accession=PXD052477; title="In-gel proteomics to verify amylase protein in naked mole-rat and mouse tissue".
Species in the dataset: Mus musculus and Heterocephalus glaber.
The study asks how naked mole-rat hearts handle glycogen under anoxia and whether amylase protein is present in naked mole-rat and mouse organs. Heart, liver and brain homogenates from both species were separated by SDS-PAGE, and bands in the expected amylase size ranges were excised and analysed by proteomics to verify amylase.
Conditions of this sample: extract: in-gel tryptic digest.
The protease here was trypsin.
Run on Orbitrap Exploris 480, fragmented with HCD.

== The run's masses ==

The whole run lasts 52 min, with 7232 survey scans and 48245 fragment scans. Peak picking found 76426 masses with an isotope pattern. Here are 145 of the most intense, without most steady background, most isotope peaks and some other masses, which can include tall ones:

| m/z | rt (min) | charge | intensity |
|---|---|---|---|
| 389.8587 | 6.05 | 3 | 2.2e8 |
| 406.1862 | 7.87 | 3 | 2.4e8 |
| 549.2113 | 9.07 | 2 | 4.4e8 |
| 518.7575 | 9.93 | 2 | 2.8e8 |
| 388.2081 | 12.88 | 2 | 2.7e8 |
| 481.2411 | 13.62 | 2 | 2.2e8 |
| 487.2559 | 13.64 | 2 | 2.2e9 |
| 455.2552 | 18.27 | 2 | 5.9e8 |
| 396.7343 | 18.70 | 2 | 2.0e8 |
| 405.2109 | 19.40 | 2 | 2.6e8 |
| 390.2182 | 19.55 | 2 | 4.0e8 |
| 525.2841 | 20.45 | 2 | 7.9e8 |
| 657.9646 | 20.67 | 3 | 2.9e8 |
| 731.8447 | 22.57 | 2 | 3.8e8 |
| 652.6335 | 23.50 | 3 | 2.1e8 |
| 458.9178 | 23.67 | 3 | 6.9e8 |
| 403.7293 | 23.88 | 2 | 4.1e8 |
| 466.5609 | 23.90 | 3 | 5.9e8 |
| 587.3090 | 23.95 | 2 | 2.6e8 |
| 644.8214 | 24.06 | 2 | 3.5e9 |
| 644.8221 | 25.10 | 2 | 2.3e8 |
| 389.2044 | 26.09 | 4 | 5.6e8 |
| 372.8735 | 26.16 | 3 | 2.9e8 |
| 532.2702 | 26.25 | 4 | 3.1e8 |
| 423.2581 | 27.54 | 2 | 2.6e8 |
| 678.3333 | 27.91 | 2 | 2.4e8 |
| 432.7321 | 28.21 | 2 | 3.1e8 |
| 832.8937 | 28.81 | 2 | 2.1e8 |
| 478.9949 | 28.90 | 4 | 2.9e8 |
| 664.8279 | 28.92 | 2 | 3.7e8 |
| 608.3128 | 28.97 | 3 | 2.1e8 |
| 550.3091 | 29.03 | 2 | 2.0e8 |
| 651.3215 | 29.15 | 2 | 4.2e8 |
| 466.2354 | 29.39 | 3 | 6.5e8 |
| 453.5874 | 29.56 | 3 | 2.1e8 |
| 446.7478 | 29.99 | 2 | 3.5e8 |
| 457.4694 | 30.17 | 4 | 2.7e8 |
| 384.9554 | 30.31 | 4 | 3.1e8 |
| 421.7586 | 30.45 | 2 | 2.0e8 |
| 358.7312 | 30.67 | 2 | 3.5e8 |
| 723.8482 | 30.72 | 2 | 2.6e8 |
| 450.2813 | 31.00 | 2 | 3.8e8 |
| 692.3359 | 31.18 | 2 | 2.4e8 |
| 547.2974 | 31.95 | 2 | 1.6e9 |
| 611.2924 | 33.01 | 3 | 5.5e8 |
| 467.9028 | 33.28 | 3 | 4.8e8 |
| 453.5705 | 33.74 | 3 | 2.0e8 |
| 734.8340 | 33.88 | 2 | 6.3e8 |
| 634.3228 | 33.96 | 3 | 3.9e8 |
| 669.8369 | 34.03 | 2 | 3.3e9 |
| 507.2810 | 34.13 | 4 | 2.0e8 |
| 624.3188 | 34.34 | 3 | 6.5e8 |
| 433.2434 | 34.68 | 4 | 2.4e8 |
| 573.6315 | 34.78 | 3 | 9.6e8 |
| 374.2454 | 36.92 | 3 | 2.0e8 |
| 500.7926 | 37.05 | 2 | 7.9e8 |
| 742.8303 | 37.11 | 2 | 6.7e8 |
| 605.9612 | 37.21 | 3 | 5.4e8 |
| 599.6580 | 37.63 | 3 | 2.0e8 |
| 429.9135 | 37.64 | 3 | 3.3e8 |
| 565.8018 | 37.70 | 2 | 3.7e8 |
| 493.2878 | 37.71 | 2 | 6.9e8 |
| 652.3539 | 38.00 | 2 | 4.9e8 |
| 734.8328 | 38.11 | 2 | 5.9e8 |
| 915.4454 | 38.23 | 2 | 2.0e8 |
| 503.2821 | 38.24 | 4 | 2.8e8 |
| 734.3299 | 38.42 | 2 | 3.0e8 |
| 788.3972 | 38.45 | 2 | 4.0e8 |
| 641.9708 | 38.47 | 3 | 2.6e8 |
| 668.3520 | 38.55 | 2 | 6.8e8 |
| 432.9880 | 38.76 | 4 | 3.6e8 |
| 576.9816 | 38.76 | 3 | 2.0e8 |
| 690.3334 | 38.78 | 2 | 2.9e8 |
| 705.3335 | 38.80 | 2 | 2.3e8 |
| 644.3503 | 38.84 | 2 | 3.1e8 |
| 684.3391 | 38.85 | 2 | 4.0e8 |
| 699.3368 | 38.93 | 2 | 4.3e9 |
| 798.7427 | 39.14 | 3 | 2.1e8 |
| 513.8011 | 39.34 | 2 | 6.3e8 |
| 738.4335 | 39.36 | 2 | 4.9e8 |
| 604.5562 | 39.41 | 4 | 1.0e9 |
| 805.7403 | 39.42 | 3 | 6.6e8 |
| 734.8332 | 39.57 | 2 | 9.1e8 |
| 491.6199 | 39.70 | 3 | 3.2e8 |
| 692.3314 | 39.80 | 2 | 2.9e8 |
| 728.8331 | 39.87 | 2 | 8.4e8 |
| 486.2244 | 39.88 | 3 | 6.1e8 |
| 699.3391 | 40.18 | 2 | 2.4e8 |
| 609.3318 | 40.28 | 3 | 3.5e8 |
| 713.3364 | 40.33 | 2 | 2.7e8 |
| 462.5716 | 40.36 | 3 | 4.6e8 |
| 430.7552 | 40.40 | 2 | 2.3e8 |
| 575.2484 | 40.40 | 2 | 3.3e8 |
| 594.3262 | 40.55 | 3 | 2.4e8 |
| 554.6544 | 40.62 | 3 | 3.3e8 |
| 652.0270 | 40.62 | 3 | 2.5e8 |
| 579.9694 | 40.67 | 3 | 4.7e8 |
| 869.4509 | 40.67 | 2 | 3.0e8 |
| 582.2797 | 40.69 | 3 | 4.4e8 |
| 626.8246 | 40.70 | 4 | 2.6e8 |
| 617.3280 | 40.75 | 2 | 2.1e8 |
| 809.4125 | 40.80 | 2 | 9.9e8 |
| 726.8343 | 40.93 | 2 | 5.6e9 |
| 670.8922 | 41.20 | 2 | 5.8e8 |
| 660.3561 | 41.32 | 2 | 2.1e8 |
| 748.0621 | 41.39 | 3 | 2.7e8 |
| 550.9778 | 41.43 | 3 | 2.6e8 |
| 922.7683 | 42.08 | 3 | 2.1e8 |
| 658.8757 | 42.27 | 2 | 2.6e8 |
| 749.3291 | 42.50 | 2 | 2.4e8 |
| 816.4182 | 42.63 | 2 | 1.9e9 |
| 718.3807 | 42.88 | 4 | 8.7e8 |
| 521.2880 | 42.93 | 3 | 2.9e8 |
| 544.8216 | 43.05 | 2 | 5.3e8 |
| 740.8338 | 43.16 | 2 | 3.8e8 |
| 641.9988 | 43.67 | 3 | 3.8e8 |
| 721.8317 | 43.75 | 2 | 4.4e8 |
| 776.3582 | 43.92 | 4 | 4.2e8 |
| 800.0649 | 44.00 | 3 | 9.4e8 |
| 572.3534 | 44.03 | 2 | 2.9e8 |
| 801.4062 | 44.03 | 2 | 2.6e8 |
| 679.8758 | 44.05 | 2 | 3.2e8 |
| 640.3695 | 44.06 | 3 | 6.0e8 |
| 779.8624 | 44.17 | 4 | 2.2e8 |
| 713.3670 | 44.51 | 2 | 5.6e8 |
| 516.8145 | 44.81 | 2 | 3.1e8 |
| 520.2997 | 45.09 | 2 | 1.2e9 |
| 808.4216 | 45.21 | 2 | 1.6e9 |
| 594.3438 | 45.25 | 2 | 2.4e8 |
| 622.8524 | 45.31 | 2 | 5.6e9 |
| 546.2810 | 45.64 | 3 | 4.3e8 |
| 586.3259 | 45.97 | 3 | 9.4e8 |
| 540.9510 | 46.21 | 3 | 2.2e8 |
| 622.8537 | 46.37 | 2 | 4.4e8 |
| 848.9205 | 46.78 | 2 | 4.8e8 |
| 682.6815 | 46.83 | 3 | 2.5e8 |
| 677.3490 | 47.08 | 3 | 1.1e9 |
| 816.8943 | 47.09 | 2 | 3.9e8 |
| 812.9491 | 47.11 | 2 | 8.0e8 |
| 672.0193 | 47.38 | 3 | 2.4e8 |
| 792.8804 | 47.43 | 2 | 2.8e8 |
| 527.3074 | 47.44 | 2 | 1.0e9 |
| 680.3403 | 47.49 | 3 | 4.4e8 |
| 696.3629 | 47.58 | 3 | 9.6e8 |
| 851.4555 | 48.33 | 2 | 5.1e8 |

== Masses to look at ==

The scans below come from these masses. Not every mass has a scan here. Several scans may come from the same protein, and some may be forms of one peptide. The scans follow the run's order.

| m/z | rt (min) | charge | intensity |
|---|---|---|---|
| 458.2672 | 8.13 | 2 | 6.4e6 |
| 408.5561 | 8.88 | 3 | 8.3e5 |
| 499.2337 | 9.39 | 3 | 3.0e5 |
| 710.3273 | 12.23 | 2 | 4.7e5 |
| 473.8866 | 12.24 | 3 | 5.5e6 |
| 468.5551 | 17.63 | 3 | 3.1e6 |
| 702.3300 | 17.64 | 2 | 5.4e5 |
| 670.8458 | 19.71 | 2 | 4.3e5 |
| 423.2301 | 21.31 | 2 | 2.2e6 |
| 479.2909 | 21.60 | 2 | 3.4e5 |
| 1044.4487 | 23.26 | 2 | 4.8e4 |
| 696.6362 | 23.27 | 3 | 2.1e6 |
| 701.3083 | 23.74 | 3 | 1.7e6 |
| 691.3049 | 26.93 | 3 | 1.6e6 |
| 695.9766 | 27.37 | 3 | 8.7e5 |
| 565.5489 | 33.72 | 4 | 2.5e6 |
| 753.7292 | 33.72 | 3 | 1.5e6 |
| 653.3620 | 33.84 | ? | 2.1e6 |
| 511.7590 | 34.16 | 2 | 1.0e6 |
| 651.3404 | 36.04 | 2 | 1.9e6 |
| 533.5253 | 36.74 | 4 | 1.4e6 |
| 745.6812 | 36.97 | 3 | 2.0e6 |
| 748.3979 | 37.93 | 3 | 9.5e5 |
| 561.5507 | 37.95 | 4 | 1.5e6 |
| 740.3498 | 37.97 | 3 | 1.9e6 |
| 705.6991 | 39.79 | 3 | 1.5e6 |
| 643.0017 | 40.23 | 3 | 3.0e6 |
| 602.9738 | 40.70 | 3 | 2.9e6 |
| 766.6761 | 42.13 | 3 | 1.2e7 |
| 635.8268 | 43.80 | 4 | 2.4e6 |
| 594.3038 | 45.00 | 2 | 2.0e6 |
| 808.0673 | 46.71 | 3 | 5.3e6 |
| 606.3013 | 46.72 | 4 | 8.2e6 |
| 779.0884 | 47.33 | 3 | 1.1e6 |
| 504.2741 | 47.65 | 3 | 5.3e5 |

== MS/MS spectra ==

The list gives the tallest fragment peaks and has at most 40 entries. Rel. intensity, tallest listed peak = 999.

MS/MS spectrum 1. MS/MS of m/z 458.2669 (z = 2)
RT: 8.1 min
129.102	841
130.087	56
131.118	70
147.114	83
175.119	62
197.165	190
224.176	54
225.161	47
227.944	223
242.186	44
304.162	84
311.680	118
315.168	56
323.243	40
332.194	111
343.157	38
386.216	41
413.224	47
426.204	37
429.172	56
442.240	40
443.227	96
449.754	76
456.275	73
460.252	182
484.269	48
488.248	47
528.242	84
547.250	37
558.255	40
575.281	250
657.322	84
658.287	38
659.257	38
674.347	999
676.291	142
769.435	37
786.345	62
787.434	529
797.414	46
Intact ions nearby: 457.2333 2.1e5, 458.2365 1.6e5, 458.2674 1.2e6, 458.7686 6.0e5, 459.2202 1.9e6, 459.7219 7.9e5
Sequences that fit:
1. KIVDQNAK, 99%
Identified fragments:
m/z 674.347: y6
m/z 129.102: y1-H2O
m/z 787.434: y7
m/z 575.281: y5
m/z 460.252: y4
m/z 332.194: y3
m/z 443.227: y4-NH3
m/z 657.322: y6-NH3
m/z 147.114: y1
m/z 449.754: prec-NH3 2+
m/z 456.275: b4
m/z 130.087: y1-NH3
m/z 315.168: y3-NH3
m/z 429.172: int. DQNA
m/z 224.176: b2-H2O
m/z 225.161: b2-NH3
m/z 242.186: b2
m/z 442.240: y4-H2O
m/z 323.243: b3-H2O
m/z 558.255: y5-NH3

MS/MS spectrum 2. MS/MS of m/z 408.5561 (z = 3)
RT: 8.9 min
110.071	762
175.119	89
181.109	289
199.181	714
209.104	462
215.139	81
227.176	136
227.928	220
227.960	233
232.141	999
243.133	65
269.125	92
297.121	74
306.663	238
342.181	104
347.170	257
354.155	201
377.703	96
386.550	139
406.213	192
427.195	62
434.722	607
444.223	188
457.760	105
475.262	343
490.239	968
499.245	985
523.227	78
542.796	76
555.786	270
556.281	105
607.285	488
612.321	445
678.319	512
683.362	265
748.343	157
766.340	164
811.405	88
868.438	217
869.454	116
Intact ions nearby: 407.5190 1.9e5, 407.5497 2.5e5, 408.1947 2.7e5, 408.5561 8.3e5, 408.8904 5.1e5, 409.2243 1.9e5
Sequences that fit:
1. IIEGGAAHKDGR, 99%
Identified fragments:
m/z 232.141: y2
m/z 499.245: y10 2+
m/z 490.239: y10-H2O 2+
m/z 110.071: H immonium
m/z 199.181: a2
m/z 434.722: y9 2+
m/z 209.104: int. AH
m/z 612.321: y5
m/z 475.262: y4
m/z 181.109: int. AH-CO
m/z 555.786: y11 2+
m/z 683.362: y6
m/z 347.170: y3
m/z 306.663: y5 2+
m/z 868.438: y9
m/z 406.213: y8 2+
m/z 227.176: b2
m/z 342.181: y6 2+
m/z 377.703: y7 2+
m/z 175.119: y1
m/z 215.139: int. IE-CO
m/z 243.133: int. IE

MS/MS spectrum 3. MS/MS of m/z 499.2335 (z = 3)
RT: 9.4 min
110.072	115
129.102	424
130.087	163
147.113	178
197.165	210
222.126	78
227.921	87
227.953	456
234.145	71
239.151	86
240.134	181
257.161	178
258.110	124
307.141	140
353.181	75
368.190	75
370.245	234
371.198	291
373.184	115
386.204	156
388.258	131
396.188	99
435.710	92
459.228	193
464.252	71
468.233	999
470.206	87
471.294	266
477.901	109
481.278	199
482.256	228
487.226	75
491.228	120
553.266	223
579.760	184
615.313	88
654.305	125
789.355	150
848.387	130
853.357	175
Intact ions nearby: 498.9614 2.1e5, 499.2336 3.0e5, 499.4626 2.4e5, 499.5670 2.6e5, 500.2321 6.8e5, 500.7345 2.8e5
Sequences that fit:
1. M[+15.9949]DKSAVGHEYQSK, 99%
Identified fragments:
m/z 129.102: y1-H2O
m/z 553.266: y10 2+
m/z 147.113: y1
m/z 130.087: y1-NH3
m/z 848.387: y7
m/z 654.305: y5
m/z 110.072: H immonium
m/z 477.901: prec-CH4SO 3+
m/z 396.188: y6 2+
m/z 234.145: y2

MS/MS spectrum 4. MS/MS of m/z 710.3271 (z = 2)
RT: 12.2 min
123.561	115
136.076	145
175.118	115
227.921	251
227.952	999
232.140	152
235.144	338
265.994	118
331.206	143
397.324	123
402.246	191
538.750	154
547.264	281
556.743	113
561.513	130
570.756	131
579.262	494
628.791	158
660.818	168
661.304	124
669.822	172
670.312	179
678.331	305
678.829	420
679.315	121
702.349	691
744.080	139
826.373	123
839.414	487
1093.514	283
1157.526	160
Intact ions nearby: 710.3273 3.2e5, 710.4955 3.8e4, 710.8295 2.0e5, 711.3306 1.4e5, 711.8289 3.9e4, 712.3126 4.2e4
Sequences that fit:
1. YVGNM[+15.9949]HGNEAVGR, 99%
Identified fragments:
m/z 702.349: y7
m/z 579.262: y11 2+
m/z 839.414: y8
m/z 235.144: a2
m/z 1093.514: y11-CH4SO
m/z 547.264: y11-CH4SO 2+
m/z 402.246: y4
m/z 1157.526: y11
m/z 628.791: y12 2+
m/z 232.140: y2
m/z 136.076: Y immonium
m/z 331.206: y3
m/z 570.756: y11-NH3 2+
m/z 175.118: y1

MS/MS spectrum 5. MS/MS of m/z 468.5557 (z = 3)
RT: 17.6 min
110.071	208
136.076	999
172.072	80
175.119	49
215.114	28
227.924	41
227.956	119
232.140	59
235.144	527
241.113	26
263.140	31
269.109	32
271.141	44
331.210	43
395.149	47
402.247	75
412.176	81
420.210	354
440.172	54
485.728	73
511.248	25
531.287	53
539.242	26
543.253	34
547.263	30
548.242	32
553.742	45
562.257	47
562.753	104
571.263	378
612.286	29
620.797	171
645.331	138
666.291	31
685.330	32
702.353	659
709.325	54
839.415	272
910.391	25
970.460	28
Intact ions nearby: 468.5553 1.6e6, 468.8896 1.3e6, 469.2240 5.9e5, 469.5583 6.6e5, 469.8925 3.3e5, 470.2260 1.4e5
Relative to scan 4, the neutral mass is about 15.99 Da lighter. The peaks in common include scan 4's y1, y2, y3, y4, y7 and y8. Shifted by that mass, divided by the ion's charge: that scan's y11 2+ to 571.263, y12 2+ to 620.797.
Sequences that fit:
1. YVGNMHGNEAVGR, 99%
Identified fragments:
m/z 136.076: Y immonium
m/z 702.353: y7
m/z 235.144: a2
m/z 571.263: y11 2+
m/z 420.210: y8 2+
m/z 839.415: y8
m/z 110.071: H immonium
m/z 620.797: y12 2+
m/z 645.331: y6
m/z 562.753: y11-NH3 2+
m/z 172.072: int. GN
m/z 402.247: y4
m/z 485.728: y9 2+
m/z 232.140: y2
m/z 440.172: int. GNMH
m/z 531.287: y5
m/z 175.119: y1
m/z 562.257: y11-H2O 2+
m/z 271.141: int. VGN
m/z 331.210: y3
m/z 269.109: int. MH
m/z 685.330: y7-NH3
m/z 263.140: b2
m/z 612.286: y12-NH3 2+
m/z 215.114: y2-NH3
m/z 970.460: y9
m/z 241.113: int. MH-CO

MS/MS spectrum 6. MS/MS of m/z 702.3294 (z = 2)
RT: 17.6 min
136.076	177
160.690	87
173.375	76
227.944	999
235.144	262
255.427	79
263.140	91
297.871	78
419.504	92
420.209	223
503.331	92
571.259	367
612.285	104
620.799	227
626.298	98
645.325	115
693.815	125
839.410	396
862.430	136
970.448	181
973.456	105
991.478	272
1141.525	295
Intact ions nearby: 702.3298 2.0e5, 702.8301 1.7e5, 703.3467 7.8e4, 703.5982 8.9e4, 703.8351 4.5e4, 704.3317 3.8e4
Same neutral mass as scan 5, in a different charge state and at about the same time. The peaks in common include that scan's b2, y6, y8, y8 2+, y9, y11 2+ and y12 2+.
Sequences that fit:
1. YVGNMHGNEAVGR, 90%
Identified fragments:
m/z 839.410: y8
m/z 571.259: y11 2+
m/z 1141.525: y11
m/z 235.144: a2
m/z 620.799: y12 2+
m/z 420.209: y8 2+
m/z 970.448: y9
m/z 136.076: Y immonium
m/z 693.815: prec-NH3 2+
m/z 645.325: y6
m/z 612.285: y12-NH3 2+
m/z 263.140: b2

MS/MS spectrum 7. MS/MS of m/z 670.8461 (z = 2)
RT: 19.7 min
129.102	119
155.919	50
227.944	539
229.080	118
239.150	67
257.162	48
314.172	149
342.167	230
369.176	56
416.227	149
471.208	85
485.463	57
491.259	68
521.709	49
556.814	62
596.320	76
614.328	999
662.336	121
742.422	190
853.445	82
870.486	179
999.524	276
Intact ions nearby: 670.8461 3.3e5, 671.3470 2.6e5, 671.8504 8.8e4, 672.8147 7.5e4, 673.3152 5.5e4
Sequences that fit:
1. [+42.0106]-GEIEQKPTPGSR, 99%
Identified fragments:
m/z 614.328: y6
m/z 999.524: y9
m/z 342.167: b3
m/z 742.422: y7
m/z 870.486: y8
m/z 314.172: a3
m/z 416.227: y4
m/z 662.336: prec-NH3 2+
m/z 229.080: b2
m/z 471.208: b4
m/z 596.320: y6-H2O
m/z 491.259: y9-H2O 2+
m/z 556.814: y10 2+
m/z 257.162: int. QK

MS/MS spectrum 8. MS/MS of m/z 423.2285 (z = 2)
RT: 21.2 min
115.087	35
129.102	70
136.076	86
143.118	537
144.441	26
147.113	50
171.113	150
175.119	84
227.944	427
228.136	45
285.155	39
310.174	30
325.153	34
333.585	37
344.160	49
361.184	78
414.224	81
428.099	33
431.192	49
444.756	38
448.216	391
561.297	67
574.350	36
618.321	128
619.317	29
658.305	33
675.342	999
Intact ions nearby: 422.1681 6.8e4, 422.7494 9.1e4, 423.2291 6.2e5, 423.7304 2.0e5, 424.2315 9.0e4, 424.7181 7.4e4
Sequences that fit:
1. GLGGISGER, 99%
Identified fragments:
m/z 675.342: y7
m/z 143.118: a2
m/z 448.216: y4
m/z 171.113: b2
m/z 618.321: y6
m/z 175.119: y1
m/z 414.224: prec-H2O 2+
m/z 361.184: y3
m/z 561.297: y5
m/z 431.192: y4-NH3
m/z 344.160: y3-NH3
m/z 228.136: b3
m/z 285.155: b4

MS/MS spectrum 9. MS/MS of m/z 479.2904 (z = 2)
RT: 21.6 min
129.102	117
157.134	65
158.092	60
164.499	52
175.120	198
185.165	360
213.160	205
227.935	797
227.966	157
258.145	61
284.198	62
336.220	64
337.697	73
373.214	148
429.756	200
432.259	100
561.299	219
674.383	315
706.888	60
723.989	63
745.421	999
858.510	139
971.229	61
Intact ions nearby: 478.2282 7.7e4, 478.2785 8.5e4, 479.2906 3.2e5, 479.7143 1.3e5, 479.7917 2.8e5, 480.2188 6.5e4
Sequences that fit:
1. VLALEKER, 99%
Identified fragments:
m/z 745.421: y6
m/z 185.165: a2
m/z 674.383: y5
m/z 561.299: y4
m/z 213.160: b2
m/z 429.756: y7 2+
m/z 175.120: y1
m/z 373.214: y6 2+
m/z 858.510: y7
m/z 432.259: y3
m/z 337.697: y5 2+
m/z 284.198: b3
m/z 258.145: int. EK
m/z 158.092: y1-NH3

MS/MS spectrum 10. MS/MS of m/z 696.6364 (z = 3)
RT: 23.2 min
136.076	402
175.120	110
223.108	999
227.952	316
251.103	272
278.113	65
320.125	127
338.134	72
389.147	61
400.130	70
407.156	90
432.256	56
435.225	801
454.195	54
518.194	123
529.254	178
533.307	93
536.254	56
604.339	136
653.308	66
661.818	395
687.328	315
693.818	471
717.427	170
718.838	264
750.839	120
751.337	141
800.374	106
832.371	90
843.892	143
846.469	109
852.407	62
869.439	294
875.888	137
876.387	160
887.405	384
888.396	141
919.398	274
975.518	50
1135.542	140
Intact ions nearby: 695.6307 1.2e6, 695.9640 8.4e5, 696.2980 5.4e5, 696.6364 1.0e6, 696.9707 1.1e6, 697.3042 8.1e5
Sequences that fit:
1. SYSSYNPAM[+15.9949]SDPSRPPC[+57.0215]R, 99%
Identified fragments:
m/z 223.108: a2
m/z 435.225: y7 2+
m/z 693.818: y12 2+
m/z 136.076: Y immonium
m/z 661.818: y12-CH4SO 2+
m/z 887.405: y16-CH4SO 2+
m/z 869.439: y7
m/z 919.398: y16 2+
m/z 251.103: b2
m/z 718.838: y13-CH4SO 2+
m/z 529.254: y4
m/z 876.387: y15 2+ M+1
m/z 843.892: y15-CH4SO 2+
m/z 751.337: y13 2+ M+1
m/z 875.888: y15 2+
m/z 320.125: b3-H2O
m/z 518.194: int. PAM[+15.9949]SD
m/z 750.839: y13 2+
m/z 175.120: y1
m/z 800.374: y14-CH4SO 2+
m/z 407.156: b4-H2O
m/z 832.371: y14 2+
m/z 338.134: b3
m/z 278.113: int. YN
m/z 852.407: y7-NH3
m/z 536.254: y9 2+

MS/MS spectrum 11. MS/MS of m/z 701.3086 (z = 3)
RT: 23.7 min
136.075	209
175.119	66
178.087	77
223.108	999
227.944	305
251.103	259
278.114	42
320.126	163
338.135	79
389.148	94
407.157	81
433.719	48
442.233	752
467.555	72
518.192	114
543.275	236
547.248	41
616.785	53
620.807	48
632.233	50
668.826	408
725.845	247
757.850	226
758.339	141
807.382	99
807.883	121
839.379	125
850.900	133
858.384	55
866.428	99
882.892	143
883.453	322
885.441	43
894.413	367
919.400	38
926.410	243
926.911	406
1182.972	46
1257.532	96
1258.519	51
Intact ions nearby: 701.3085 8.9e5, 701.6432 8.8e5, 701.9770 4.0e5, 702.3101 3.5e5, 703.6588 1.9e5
Sequences that fit:
1. SYSSYNPAM[+15.9949]SDPSRPPC[+71.0371]R, 40%
2. anything else, 60%
Identified fragments:
m/z 223.108: a2
m/z 442.233: y7 2+
m/z 926.911: y16 2+ M+1
m/z 894.413: y16-CH4SO 2+
m/z 883.453: y7
m/z 251.103: b2
m/z 725.845: y13-CH4SO 2+
m/z 926.410: y16 2+
m/z 543.275: y4
m/z 757.850: y13 2+
m/z 136.075: Y immonium
m/z 320.126: b3-H2O
m/z 882.892: y15 2+
m/z 850.900: y15-CH4SO 2+
m/z 839.379: y14 2+
m/z 807.883: y14-CH4SO 2+ M+1
m/z 518.192: int. PAM[+15.9949]SD
m/z 807.382: y14-CH4SO 2+
m/z 866.428: y7-NH3
m/z 407.157: b4-H2O
m/z 338.135: b3
m/z 175.119: y1
m/z 616.785: y10 2+
m/z 433.719: y7-NH3 2+
m/z 278.114: int. YN

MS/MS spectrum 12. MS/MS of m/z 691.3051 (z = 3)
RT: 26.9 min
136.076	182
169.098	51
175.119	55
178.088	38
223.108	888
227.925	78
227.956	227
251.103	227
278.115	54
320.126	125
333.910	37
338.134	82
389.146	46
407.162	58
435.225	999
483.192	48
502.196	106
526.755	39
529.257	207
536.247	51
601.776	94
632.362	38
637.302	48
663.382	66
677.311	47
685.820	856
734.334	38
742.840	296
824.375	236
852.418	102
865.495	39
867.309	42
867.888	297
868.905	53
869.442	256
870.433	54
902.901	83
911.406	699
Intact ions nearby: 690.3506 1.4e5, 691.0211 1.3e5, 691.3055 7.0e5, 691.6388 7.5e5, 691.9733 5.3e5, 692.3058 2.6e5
Against scan 10, this peptide measures about 15.99 Da lighter. The peaks in common include that scan's b2, b3, y1, y4, y7 and y7 2+. Shifted by that mass, divided by the ion's charge: that scan's y12 2+ to 685.820, y13 2+ to 742.840, y14 2+ to 824.375, y15 2+ to 867.888, y16 2+ to 911.406.
Sequences that fit:
1. SYSSYNPAMSDPSRPPC[+57.0215]R, 99%
Identified fragments:
m/z 435.225: y7 2+
m/z 223.108: a2
m/z 685.820: y12 2+
m/z 911.406: y16 2+
m/z 867.888: y15 2+
m/z 742.840: y13 2+
m/z 869.442: y7
m/z 824.375: y14 2+
m/z 251.103: b2
m/z 529.257: y4
m/z 136.076: Y immonium
m/z 320.126: b3-H2O
m/z 502.196: int. PAMSD
m/z 852.418: y7-NH3
m/z 601.776: y10 2+
m/z 902.901: y16-NH3 2+
m/z 338.134: b3
m/z 175.119: y1
m/z 278.115: int. YN
m/z 169.098: int. PA
m/z 677.311: y12-NH3 2+
m/z 734.334: y13-NH3 2+

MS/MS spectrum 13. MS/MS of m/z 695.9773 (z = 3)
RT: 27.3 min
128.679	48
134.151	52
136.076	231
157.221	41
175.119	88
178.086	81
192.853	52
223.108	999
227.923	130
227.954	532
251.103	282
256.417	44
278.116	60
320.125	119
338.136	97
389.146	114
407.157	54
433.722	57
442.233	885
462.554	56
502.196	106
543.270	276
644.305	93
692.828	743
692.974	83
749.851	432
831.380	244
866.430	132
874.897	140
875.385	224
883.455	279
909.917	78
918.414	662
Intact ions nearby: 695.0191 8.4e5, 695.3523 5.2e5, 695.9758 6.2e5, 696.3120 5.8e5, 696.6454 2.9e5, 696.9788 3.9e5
Relative to scan 12, this peptide measures about 14.02 Da heavier. Shared peaks include scan 12's b2, b3 and y1. Shifted by that mass, divided by the ion's charge: that scan's y4 to 543.270, y7 to 883.455, y7 2+ to 442.233, y12 2+ to 692.828, y13 2+ to 749.851.
Sequences that fit:
1. SYSSYNPAMSDPSRPPC[+71.0371]R, 70%
2. anything else, 30%
Identified fragments:
m/z 223.108: a2
m/z 442.233: y7 2+
m/z 692.828: y12 2+
m/z 918.414: y16 2+
m/z 749.851: y13 2+
m/z 251.103: b2
m/z 883.455: y7
m/z 543.270: y4
m/z 831.380: y14 2+
m/z 136.076: Y immonium
m/z 874.897: y15 2+
m/z 866.430: y7-NH3
m/z 320.125: b3-H2O
m/z 502.196: int. PAMSD
m/z 338.136: b3
m/z 644.305: y11 2+
m/z 175.119: y1
m/z 278.116: int. YN
m/z 433.722: y7-NH3 2+
m/z 407.157: b4-H2O

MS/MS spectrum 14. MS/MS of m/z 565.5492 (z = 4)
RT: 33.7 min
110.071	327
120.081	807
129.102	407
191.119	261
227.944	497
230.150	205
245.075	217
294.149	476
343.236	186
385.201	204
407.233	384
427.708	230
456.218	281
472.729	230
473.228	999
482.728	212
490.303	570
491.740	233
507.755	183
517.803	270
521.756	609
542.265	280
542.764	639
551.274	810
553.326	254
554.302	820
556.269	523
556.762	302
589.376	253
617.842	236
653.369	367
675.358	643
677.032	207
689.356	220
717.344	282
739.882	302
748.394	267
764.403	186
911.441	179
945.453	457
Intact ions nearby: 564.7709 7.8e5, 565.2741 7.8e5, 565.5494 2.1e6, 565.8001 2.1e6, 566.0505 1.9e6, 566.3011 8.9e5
Sequences that fit:
1. KLVHDKELAAEDEQVFLM[+15.9949]K, 99%
Identified fragments:
m/z 554.302: y4
m/z 120.081: F immonium
m/z 675.358: b12 2+
m/z 490.303: y4-CH4SO
m/z 294.149: y2
m/z 129.102: y1-H2O
m/z 407.233: y3
m/z 653.369: y5
m/z 110.071: H immonium
m/z 739.882: b13 2+
m/z 517.803: b9 2+
m/z 553.326: b10 2+
m/z 589.376: y5-CH4SO
m/z 617.842: b11 2+
m/z 230.150: y2-CH4SO
m/z 764.403: y6-NH3
m/z 343.236: y3-CH4SO

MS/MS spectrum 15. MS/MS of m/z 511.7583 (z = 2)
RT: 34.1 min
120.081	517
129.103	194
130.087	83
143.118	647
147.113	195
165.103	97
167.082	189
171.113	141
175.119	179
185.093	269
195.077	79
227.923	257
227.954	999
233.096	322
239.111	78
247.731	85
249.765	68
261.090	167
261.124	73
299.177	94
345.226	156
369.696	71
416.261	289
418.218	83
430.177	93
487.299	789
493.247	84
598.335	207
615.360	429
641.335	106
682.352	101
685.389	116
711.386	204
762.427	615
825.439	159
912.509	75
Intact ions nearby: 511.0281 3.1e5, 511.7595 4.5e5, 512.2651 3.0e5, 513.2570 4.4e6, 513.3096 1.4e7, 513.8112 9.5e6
Sequences that fit:
1. EMFQAAGIR, 99%
Identified fragments:
m/z 487.299: y5
m/z 143.118: int. GI-CO
m/z 762.427: y7
m/z 120.081: F immonium
m/z 615.360: y6
m/z 233.096: a2
m/z 416.261: y4
m/z 598.335: y6-NH3
m/z 175.119: y1
m/z 261.090: b2
m/z 345.226: y3
m/z 171.113: int. GI

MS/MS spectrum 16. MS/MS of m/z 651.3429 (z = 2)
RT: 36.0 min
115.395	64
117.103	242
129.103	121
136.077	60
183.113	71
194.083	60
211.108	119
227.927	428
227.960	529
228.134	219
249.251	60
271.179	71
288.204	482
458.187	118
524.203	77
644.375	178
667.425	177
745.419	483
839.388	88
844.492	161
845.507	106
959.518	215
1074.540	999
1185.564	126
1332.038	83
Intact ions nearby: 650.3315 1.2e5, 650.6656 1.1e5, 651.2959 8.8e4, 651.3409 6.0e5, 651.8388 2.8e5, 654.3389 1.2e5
Sequences that fit:
1. VQDDVTQLDLR, 99%
Identified fragments:
m/z 1074.540: y9
m/z 745.419: y6
m/z 288.204: y2
m/z 228.134: b2
m/z 959.518: y8
m/z 644.375: y5
m/z 844.492: y7
m/z 1185.564: y10-NH3
m/z 211.108: b2-NH3
m/z 458.187: b4
m/z 271.179: y2-NH3

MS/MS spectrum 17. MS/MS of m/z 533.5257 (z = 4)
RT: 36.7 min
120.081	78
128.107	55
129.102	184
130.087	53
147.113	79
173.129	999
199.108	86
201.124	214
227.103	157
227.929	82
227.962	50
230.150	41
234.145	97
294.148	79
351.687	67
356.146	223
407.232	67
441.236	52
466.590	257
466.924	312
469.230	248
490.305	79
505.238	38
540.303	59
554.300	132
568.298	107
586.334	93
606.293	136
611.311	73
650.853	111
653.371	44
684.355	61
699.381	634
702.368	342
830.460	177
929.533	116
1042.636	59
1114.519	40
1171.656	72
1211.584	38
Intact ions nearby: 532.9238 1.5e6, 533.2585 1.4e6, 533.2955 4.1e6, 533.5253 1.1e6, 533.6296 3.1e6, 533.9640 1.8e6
Relative to scan 14, this peptide measures about 128.09 Da lighter. The peaks in common include scan 14's y2, y3, y4 and y5. Shifted by that mass, divided by the ion's charge: scan 14's b12 2+ to 611.311 (b11 2+ here).
Sequences that fit:
1. LVHDKELAAEDEQVFLM[+15.9949]K, 90%
Identified fragments:
m/z 129.102: y1-H2O
m/z 554.300: y4
m/z 147.113: y1
m/z 294.148: y2
m/z 490.305: y4-CH4SO
m/z 120.081: F immonium
m/z 611.311: b11 2+
m/z 407.232: y3
m/z 130.087: y1-NH3
m/z 653.371: y5
m/z 230.150: y2-CH4SO
Likely interfering peptide: TVPEELVKPEELSK [z=3] - b2 201.124, y2 234.145, y6 702.368, y7 830.460, y8 929.533, y10 1171.656

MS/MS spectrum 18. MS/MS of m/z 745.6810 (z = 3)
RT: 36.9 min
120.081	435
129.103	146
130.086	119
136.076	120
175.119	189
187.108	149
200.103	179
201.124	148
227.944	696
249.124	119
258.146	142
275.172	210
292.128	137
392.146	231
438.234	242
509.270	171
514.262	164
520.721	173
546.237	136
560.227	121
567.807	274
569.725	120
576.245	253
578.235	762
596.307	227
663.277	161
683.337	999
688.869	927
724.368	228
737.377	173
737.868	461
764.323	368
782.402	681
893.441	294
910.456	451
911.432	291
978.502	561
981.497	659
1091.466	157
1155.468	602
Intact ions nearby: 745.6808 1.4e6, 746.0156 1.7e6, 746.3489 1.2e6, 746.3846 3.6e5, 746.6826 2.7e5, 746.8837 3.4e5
Sequences that fit:
1. M[+15.9949]DKNASTFEDVAQVSSAYQK, 99%
Identified fragments:
m/z 683.337: y6
m/z 578.235: b10 2+
m/z 782.402: y7
m/z 981.497: y9
m/z 1155.468: b10
m/z 910.456: y8
m/z 120.081: F immonium
m/z 764.323: b7
m/z 893.441: y8-NH3
m/z 576.245: b5
m/z 438.234: y3
m/z 392.146: int. FED
m/z 596.307: y5
m/z 275.172: y2
m/z 200.103: int. AQ
m/z 520.721: b9 2+
m/z 509.270: y4
m/z 663.277: b6
m/z 1091.466: b10-CH4SO
m/z 187.108: int. VS
m/z 129.103: y1-H2O
m/z 258.146: y2-NH3
m/z 292.128: int. YQ
m/z 569.725: b10-NH3 2+
m/z 136.076: Y immonium
m/z 130.086: y1-NH3
m/z 249.124: int. TF

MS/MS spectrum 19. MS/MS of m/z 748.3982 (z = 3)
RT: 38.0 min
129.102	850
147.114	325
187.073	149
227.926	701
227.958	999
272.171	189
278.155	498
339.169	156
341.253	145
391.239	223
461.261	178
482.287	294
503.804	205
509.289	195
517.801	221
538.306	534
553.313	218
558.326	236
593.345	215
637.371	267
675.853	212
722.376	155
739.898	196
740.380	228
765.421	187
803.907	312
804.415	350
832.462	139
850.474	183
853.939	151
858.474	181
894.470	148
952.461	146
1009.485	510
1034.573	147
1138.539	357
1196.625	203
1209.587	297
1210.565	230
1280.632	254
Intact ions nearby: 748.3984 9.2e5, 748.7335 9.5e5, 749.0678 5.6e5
Against scan 14, this peptide measures about 15.99 Da lighter. Recurring here: scan 14's b9 2+ and b10 2+. Moved by the same mass: that scan's y2 to 278.155, y3 to 391.239, y4 to 538.306, y5 to 637.371.
Sequences that fit:
1. KLVHDKELAAEDEQVFLMK, 99%
Identified fragments:
m/z 129.102: y1-H2O
m/z 538.306: y4
m/z 1009.485: y8
m/z 278.155: y2
m/z 1138.539: y9
m/z 804.415: b14 2+ M+1
m/z 147.114: y1
m/z 803.907: b14 2+
m/z 1209.587: y10
m/z 482.287: b8 2+
m/z 637.371: y5
m/z 1280.632: y11
m/z 391.239: y3
m/z 517.801: b9 2+
m/z 553.313: b10 2+
m/z 593.345: b5
m/z 509.289: b9-NH3 2+
m/z 765.421: y6
m/z 850.474: b7
m/z 894.470: y7
m/z 341.253: b3
m/z 832.462: b7-H2O

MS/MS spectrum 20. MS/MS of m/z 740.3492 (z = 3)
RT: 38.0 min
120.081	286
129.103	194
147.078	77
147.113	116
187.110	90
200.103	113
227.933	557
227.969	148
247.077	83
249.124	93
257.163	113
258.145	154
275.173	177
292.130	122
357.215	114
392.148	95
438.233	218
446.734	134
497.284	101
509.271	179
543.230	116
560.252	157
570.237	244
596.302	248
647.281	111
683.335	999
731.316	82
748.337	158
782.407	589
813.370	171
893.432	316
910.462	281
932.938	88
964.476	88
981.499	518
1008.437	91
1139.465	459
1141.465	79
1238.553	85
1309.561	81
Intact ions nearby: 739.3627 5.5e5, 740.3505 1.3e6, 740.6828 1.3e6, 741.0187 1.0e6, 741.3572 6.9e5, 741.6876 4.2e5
Against scan 18, the neutral mass is about 16.00 Da lighter. The peaks in common include scan 18's y2, y3, y4, y5, y6, y7, y8 and y9. Shifted by that mass, divided by the ion's charge: scan 18's b5 to 560.252, b6 to 647.281, b7 to 748.337, b10 to 1139.465, b10 2+ to 570.237.
Sequences that fit:
1. MDKNASTFEDVAQVSSAYQK, 99%
Identified fragments:
m/z 683.335: y6
m/z 782.407: y7
m/z 981.499: y9
m/z 1139.465: b10
m/z 893.432: y8-NH3
m/z 120.081: F immonium
m/z 910.462: y8
m/z 596.302: y5
m/z 570.237: b10 2+
m/z 438.233: y3
m/z 129.103: y1-H2O
m/z 509.271: y4
m/z 275.173: y2
m/z 748.337: b7
m/z 560.252: b5
m/z 258.145: y2-NH3
m/z 446.734: y8-H2O 2+
m/z 292.130: int. YQ
m/z 543.230: b5-NH3
m/z 147.113: y1
m/z 200.103: int. AQ
m/z 257.163: y2-H2O
m/z 647.281: b6
m/z 392.148: int. FED
m/z 249.124: int. TF
m/z 187.110: int. VS
m/z 964.476: y9-NH3
m/z 1238.553: b11
m/z 247.077: b2
m/z 731.316: b7-NH3
m/z 1309.561: b12

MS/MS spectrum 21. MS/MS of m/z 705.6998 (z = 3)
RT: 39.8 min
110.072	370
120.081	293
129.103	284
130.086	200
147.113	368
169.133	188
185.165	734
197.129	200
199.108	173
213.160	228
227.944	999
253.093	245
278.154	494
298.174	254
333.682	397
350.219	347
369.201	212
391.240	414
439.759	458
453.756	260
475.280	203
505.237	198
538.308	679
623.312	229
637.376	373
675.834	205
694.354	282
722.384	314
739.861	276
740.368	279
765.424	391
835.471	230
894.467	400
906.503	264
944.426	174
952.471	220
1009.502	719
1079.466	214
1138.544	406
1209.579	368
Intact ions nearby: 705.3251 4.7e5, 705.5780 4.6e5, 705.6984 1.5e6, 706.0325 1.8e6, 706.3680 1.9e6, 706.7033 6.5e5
Relative to scan 17, this peptide measures about 16.00 Da lighter. The peaks in common include scan 17's y1. Shifted by that mass: scan 17's y2 to 278.154, y3 to 391.240, y4 to 538.308, y5 to 637.376.
Sequences that fit:
1. LVHDKELAAEDEQVFLMK, 99%
Identified fragments:
m/z 185.165: a2
m/z 1009.502: y8
m/z 538.308: y4
m/z 278.154: y2
m/z 391.240: y3
m/z 1138.544: y9
m/z 894.467: y7
m/z 765.424: y6
m/z 637.376: y5
m/z 110.072: H immonium
m/z 1209.579: y10
m/z 147.113: y1
m/z 350.219: b3
m/z 722.384: b6
m/z 120.081: F immonium
m/z 129.103: y1-H2O
m/z 740.368: b13 2+ M+1
m/z 739.861: b13 2+
m/z 906.503: b8
m/z 453.756: b8 2+
m/z 253.093: int. HD
m/z 835.471: b7
m/z 213.160: b2
m/z 675.834: b12 2+
m/z 130.086: y1-NH3

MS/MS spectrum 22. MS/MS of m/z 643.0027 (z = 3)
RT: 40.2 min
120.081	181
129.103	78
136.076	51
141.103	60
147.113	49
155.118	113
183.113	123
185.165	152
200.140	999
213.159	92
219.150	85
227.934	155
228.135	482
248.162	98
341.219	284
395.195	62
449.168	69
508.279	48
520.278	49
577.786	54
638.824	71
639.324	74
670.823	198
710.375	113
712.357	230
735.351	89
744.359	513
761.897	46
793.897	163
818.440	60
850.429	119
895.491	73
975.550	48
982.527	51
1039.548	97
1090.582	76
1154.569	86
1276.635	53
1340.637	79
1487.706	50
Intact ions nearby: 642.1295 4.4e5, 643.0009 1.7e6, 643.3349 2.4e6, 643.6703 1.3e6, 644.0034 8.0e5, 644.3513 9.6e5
Sequences that fit:
1. NILVFGEDGSGKTTLM[+15.9949]TK, 99%
Identified fragments:
m/z 200.140: a2
m/z 744.359: y14 2+
m/z 228.135: b2
m/z 341.219: b3
m/z 712.357: y14-CH4SO 2+
m/z 670.823: y13 2+
m/z 120.081: F immonium
m/z 793.897: y15 2+
m/z 185.165: int. LV-CO
m/z 850.429: y16 2+
m/z 710.375: y6
m/z 248.162: y2
m/z 1039.548: y10
m/z 213.159: int. LV
m/z 735.351: y14-H2O 2+
m/z 1154.569: y11
m/z 1340.637: y13
m/z 129.103: y1-H2O
m/z 1090.582: y11-CH4SO
m/z 639.324: y13-CH4SO 2+ M+1
m/z 895.491: y8
m/z 638.824: y13-CH4SO 2+
m/z 449.168: int. FGED
m/z 395.195: y3
m/z 577.786: y11 2+
m/z 1276.635: y13-CH4SO
m/z 982.527: y9
m/z 1487.706: y14
m/z 520.278: y10 2+
m/z 147.113: y1
m/z 508.279: y4
m/z 975.550: y10-CH4SO
m/z 761.897: y15-CH4SO 2+

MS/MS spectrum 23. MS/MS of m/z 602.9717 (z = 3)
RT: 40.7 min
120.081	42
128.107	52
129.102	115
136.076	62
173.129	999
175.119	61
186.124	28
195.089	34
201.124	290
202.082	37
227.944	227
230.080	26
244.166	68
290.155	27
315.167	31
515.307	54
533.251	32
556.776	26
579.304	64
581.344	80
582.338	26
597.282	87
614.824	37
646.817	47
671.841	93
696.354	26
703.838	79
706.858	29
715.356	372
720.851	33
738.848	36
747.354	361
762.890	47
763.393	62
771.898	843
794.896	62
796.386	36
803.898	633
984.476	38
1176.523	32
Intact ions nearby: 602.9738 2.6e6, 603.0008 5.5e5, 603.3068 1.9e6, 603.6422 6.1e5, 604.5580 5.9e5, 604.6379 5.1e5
Sequences that fit:
1. TVLSNVQEELDRM[+15.9949]TR, 99%
Identified fragments:
m/z 173.129: a2
m/z 771.898: y13-CH4SO 2+
m/z 803.898: y13 2+
m/z 715.356: y12-CH4SO 2+
m/z 747.354: y12 2+
m/z 201.124: b2
m/z 671.841: y11-CH4SO 2+
m/z 597.282: y9 2+
m/z 703.838: y11 2+
m/z 579.304: y4
m/z 794.896: y13-H2O 2+
m/z 175.119: y1
m/z 515.307: y4-CH4SO
m/z 646.817: y10 2+
m/z 202.082: int. SN
m/z 738.848: y12-NH3 2+
m/z 1176.523: y9-NH3
m/z 533.251: y8 2+
m/z 315.167: int. LSN
m/z 290.155: y4 2+

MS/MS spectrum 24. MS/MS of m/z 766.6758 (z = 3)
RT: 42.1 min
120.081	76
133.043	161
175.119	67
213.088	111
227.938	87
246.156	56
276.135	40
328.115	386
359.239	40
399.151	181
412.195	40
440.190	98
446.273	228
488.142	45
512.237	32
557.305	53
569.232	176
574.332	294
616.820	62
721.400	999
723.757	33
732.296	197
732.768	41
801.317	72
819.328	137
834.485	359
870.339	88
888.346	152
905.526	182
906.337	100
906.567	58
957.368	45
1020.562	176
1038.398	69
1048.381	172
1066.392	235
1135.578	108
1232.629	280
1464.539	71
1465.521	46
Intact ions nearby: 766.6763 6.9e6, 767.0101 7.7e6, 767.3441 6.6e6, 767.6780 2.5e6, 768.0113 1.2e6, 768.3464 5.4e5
Sequences that fit:
1. SGSAHEYSSC[+57.0215]PDDAIFQSLAR, 99%
Identified fragments:
m/z 721.400: y6
m/z 328.115: int. PDD
m/z 834.485: y7
m/z 574.332: y5
m/z 1232.629: y11
m/z 1066.392: b10
m/z 446.273: y4
m/z 732.296: b7
m/z 905.526: y8
m/z 399.151: int. PDDA
m/z 569.232: b6
m/z 1048.381: b10-H2O
m/z 133.043: C(cam) immonium
m/z 888.346: b9-H2O
m/z 819.328: b8
m/z 213.088: int. PD
m/z 1135.578: y10
m/z 440.190: b5
m/z 120.081: F immonium
m/z 801.317: b8-H2O
m/z 1464.539: b14
m/z 1038.398: a10
m/z 175.119: y1
m/z 616.820: y11 2+
m/z 246.156: y2
m/z 557.305: y5-NH3
m/z 488.142: int. C[+57.0215]PDD
m/z 732.768: b14 2+
m/z 412.195: a5
m/z 276.135: int. FQ
m/z 359.239: y3
m/z 512.237: int. PDDAI

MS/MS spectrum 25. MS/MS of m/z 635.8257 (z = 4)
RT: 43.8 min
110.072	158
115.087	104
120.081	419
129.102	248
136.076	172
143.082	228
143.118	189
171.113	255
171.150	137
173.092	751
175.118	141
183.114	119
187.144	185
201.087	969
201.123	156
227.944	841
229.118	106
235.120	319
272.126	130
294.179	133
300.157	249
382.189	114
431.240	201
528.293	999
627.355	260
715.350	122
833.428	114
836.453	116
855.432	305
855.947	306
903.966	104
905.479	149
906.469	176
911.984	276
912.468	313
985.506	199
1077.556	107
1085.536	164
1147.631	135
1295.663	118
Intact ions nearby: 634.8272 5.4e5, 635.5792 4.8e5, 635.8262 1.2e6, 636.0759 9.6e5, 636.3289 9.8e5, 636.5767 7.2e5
Sequences that fit:
1. AEVAAEFLNDRIPNC[+57.0215]NVVPHFK, 90%
Identified fragments:
m/z 528.293: y4
m/z 201.087: b2
m/z 173.092: a2
m/z 120.081: F immonium
m/z 235.120: int. PH
m/z 855.432: y14 2+
m/z 911.984: y15 2+
m/z 627.355: y5
m/z 171.113: int. VA
m/z 300.157: b3
m/z 129.102: y1-H2O
m/z 143.082: int. AA
m/z 431.240: y3
m/z 985.506: y16 2+
m/z 143.118: int. VA-CO
m/z 1085.536: y18 2+
m/z 110.072: H immonium
m/z 201.123: int. EV-CO
m/z 294.179: y2
m/z 272.126: int. AAE
m/z 382.189: int. PHF
m/z 229.118: int. EV
m/z 115.087: int. AA-CO

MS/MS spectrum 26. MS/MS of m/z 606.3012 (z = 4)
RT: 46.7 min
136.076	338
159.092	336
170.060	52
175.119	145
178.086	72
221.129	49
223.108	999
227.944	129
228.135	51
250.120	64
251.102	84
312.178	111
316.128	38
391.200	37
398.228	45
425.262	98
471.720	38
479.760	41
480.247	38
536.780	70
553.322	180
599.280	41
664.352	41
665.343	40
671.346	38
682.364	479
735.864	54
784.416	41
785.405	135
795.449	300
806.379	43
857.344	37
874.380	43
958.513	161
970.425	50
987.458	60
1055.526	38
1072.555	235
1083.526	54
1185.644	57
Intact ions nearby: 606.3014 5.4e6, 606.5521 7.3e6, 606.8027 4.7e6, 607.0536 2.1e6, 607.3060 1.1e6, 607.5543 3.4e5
Sequences that fit:
1. SYWEDNKNSLINYLEQIHR, 99%
Identified fragments:
m/z 223.108: a2
m/z 682.364: y5
m/z 136.076: Y immonium
m/z 159.092: W immonium
m/z 795.449: y6
m/z 1072.555: y8
m/z 553.322: y4
m/z 958.513: y7
m/z 175.119: y1
m/z 312.178: y2
m/z 425.262: y3
m/z 251.102: b2
m/z 536.780: y8 2+
m/z 1185.644: y9
m/z 228.135: int. IN
m/z 398.228: y6 2+
m/z 664.352: y5-H2O
m/z 479.760: y7 2+
m/z 665.343: y5-NH3
m/z 316.128: int. WE
m/z 1055.526: y8-NH3
m/z 391.200: int. INY

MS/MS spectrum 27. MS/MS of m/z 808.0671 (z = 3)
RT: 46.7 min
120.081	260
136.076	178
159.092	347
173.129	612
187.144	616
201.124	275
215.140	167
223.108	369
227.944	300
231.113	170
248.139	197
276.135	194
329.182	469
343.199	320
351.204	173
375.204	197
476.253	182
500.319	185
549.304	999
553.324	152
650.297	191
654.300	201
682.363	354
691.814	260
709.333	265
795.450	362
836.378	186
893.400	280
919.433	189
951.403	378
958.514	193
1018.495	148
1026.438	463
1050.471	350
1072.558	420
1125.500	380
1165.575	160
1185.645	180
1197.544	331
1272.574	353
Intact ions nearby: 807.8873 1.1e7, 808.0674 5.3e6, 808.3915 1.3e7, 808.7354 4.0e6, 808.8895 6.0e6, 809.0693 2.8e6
Same neutral mass as scan 26, in a different charge state and at about the same time. Shared peaks include that scan's y4, y5, y6, y7, y8 and y9.
Sequences that fit:
1. SYWEDNKNSLINYLEQIHR, 90%
Identified fragments:
m/z 1072.558: y8
m/z 223.108: a2
m/z 795.450: y6
m/z 682.363: y5
m/z 159.092: W immonium
m/z 958.514: y7
m/z 1185.645: y9
m/z 136.076: Y immonium
m/z 553.324: y4

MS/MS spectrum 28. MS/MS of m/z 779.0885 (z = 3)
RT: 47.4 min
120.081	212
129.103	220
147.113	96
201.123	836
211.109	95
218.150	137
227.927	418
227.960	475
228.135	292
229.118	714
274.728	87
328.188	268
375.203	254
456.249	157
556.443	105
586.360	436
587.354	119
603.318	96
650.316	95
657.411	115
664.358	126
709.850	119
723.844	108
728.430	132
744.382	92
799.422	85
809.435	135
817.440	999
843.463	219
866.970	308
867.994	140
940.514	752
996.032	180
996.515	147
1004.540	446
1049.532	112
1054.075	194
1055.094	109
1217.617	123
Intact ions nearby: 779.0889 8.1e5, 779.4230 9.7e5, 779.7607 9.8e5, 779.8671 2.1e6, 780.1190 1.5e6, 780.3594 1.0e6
Sequences that fit:
1. DIVQFVPFRDFKDAAPSALAK, 99%
Identified fragments:
m/z 817.440: y15 2+
m/z 201.123: a2
m/z 940.514: y17 2+
m/z 229.118: b2
m/z 1004.540: y18 2+
m/z 586.360: y6
m/z 866.970: y16 2+
m/z 228.135: int. VQ
m/z 328.188: b3
m/z 375.203: int. VQF
m/z 129.103: y1-H2O
m/z 843.463: y9
m/z 120.081: F immonium
m/z 1054.075: y19 2+
m/z 996.032: y18-NH3 2+
m/z 456.249: b4
m/z 218.150: y2
m/z 728.430: y8
m/z 1217.617: b10
m/z 603.318: b5
m/z 147.113: y1
m/z 211.109: b2-H2O
m/z 799.422: b7

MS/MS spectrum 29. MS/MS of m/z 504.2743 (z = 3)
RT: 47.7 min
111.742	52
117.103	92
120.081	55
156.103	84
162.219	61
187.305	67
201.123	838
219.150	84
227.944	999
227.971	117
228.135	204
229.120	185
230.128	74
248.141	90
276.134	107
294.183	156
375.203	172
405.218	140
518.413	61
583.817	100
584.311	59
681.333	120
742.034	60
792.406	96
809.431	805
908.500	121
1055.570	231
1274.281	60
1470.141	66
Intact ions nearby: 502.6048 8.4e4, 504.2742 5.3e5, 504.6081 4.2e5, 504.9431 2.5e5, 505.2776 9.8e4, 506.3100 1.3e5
Sequences that fit:
1. DIVQFVPFRDFK, 90%
Identified fragments:
m/z 201.123: a2
m/z 809.431: y6
m/z 1055.570: y8
m/z 228.135: int. VQ
m/z 229.120: b2
m/z 375.203: int. VQF
m/z 294.183: y2
m/z 405.218: y6 2+
m/z 908.500: y7
m/z 276.134: int. QF
m/z 792.406: y6-NH3
m/z 248.141: int. QF-CO
m/z 120.081: F immonium

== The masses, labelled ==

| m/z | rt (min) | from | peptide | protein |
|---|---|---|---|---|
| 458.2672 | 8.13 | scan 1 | KIVDQNAK | CPE |
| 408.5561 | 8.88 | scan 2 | IIEGGAAHKDGR | Dlg4 |
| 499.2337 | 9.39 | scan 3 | M[+15.9949]DKSAVGHEYQSK | Cttn |
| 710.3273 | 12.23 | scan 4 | YVGNM[+15.9949]HGNEAVGR | CPE |
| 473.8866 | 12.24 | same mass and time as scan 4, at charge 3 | YVGNM[+15.9949]HGNEAVGR | CPE |
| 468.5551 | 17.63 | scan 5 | YVGNMHGNEAVGR | CPE |
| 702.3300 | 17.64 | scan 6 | YVGNMHGNEAVGR | CPE |
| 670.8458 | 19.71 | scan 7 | [+42.0106]-GEIEQKPTPGSR | FARP1 |
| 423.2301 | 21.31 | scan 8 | GLGGISGER | TRNT1 |
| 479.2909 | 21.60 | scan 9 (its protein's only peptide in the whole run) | VLALEKER | Nptxr (rests on one peptide) |
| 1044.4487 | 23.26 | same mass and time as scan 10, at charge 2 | SYSSYNPAM[+15.9949]SDPSRPPC[+57.0215]R | CPE |
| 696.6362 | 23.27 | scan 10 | SYSSYNPAM[+15.9949]SDPSRPPC[+57.0215]R | CPE |
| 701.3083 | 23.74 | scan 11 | SYSSYNPAM[+15.9949]SDPSRPPC[+71.0371]R (only a guess) | CPE, if the peptide is right |
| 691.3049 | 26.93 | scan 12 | SYSSYNPAMSDPSRPPC[+57.0215]R | CPE |
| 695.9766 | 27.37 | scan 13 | SYSSYNPAMSDPSRPPC[+71.0371]R (uncertain) | CPE, if the peptide is right |
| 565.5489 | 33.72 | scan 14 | KLVHDKELAAEDEQVFLM[+15.9949]K | Dync1li2 |
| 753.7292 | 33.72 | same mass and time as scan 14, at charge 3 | KLVHDKELAAEDEQVFLM[+15.9949]K | Dync1li2 |
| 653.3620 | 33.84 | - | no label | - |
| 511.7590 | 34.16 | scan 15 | EMFQAAGIR | TRNT1 |
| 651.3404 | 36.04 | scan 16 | VQDDVTQLDLR | TRNT1 |
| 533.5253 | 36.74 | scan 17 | LVHDKELAAEDEQVFLM[+15.9949]K | Dync1li2 |
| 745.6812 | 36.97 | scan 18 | M[+15.9949]DKNASTFEDVAQVSSAYQK | Cttn |
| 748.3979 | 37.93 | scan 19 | KLVHDKELAAEDEQVFLMK | Dync1li2 |
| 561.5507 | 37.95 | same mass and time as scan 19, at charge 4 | KLVHDKELAAEDEQVFLMK | Dync1li2 |
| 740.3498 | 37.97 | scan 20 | MDKNASTFEDVAQVSSAYQK | Cttn |
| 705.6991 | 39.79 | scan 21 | LVHDKELAAEDEQVFLMK | Dync1li2 |
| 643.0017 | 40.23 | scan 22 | NILVFGEDGSGKTTLM[+15.9949]TK | Dync1li2 |
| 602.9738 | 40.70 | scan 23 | TVLSNVQEELDRM[+15.9949]TR | Dync1li2 |
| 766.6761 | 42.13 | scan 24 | SGSAHEYSSC[+57.0215]PDDAIFQSLAR | CPE |
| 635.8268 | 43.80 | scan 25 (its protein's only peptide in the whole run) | AEVAAEFLNDRIPNC[+57.0215]NVVPHFK | UBA3 (rests on one peptide) |
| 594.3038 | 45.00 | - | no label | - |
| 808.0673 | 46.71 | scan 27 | SYWEDNKNSLINYLEQIHR | CPE |
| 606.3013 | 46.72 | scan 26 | SYWEDNKNSLINYLEQIHR | CPE |
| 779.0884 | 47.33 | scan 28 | DIVQFVPFRDFKDAAPSALAK | Cpne6 |
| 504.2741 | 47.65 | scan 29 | DIVQFVPFRDFK | Cpne6 |

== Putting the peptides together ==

- Scans 1, 4, 5, 6, 10, 12, 24, 26 and 27: 5 peptides of Carboxypeptidase E (CPE, A0A0N8ESM0, Heterocephalus glaber). These scans cover residues 109-121, 217-224, 263-301 and 356-374 of its 476 residues. Scans 11 and 13 may belong here too.
- Scans 3, 18 and 20: 2 peptides of Src substrate cortactin (Cttn, A0AAX6PHV7, Heterocephalus glaber). These scans cover residues 111-123 and 333-352 of its 566 residues.
- Scans 8, 15 and 16: 3 peptides of CCA tRNA nucleotidyltransferase 1, mitochondrial (TRNT1, A0A0P6J0V4, Heterocephalus glaber). These scans cover residues 91-99, 229-237 and 302-312 of its 434 residues.
- Scans 14, 17, 19, 21, 22 and 23: 4 peptides of Cytoplasmic dynein 1 light intermediate chain 2 (Dync1li2, Q6PDL0, Mus musculus). These scans cover residues 56-73, 347-365 and 463-477 of its 492 residues.
- Scans 28 and 29: 2 peptides of Copine-6 (Cpne6, Q9Z140, Mus musculus). These scans cover residues 500-520 of its 557 residues.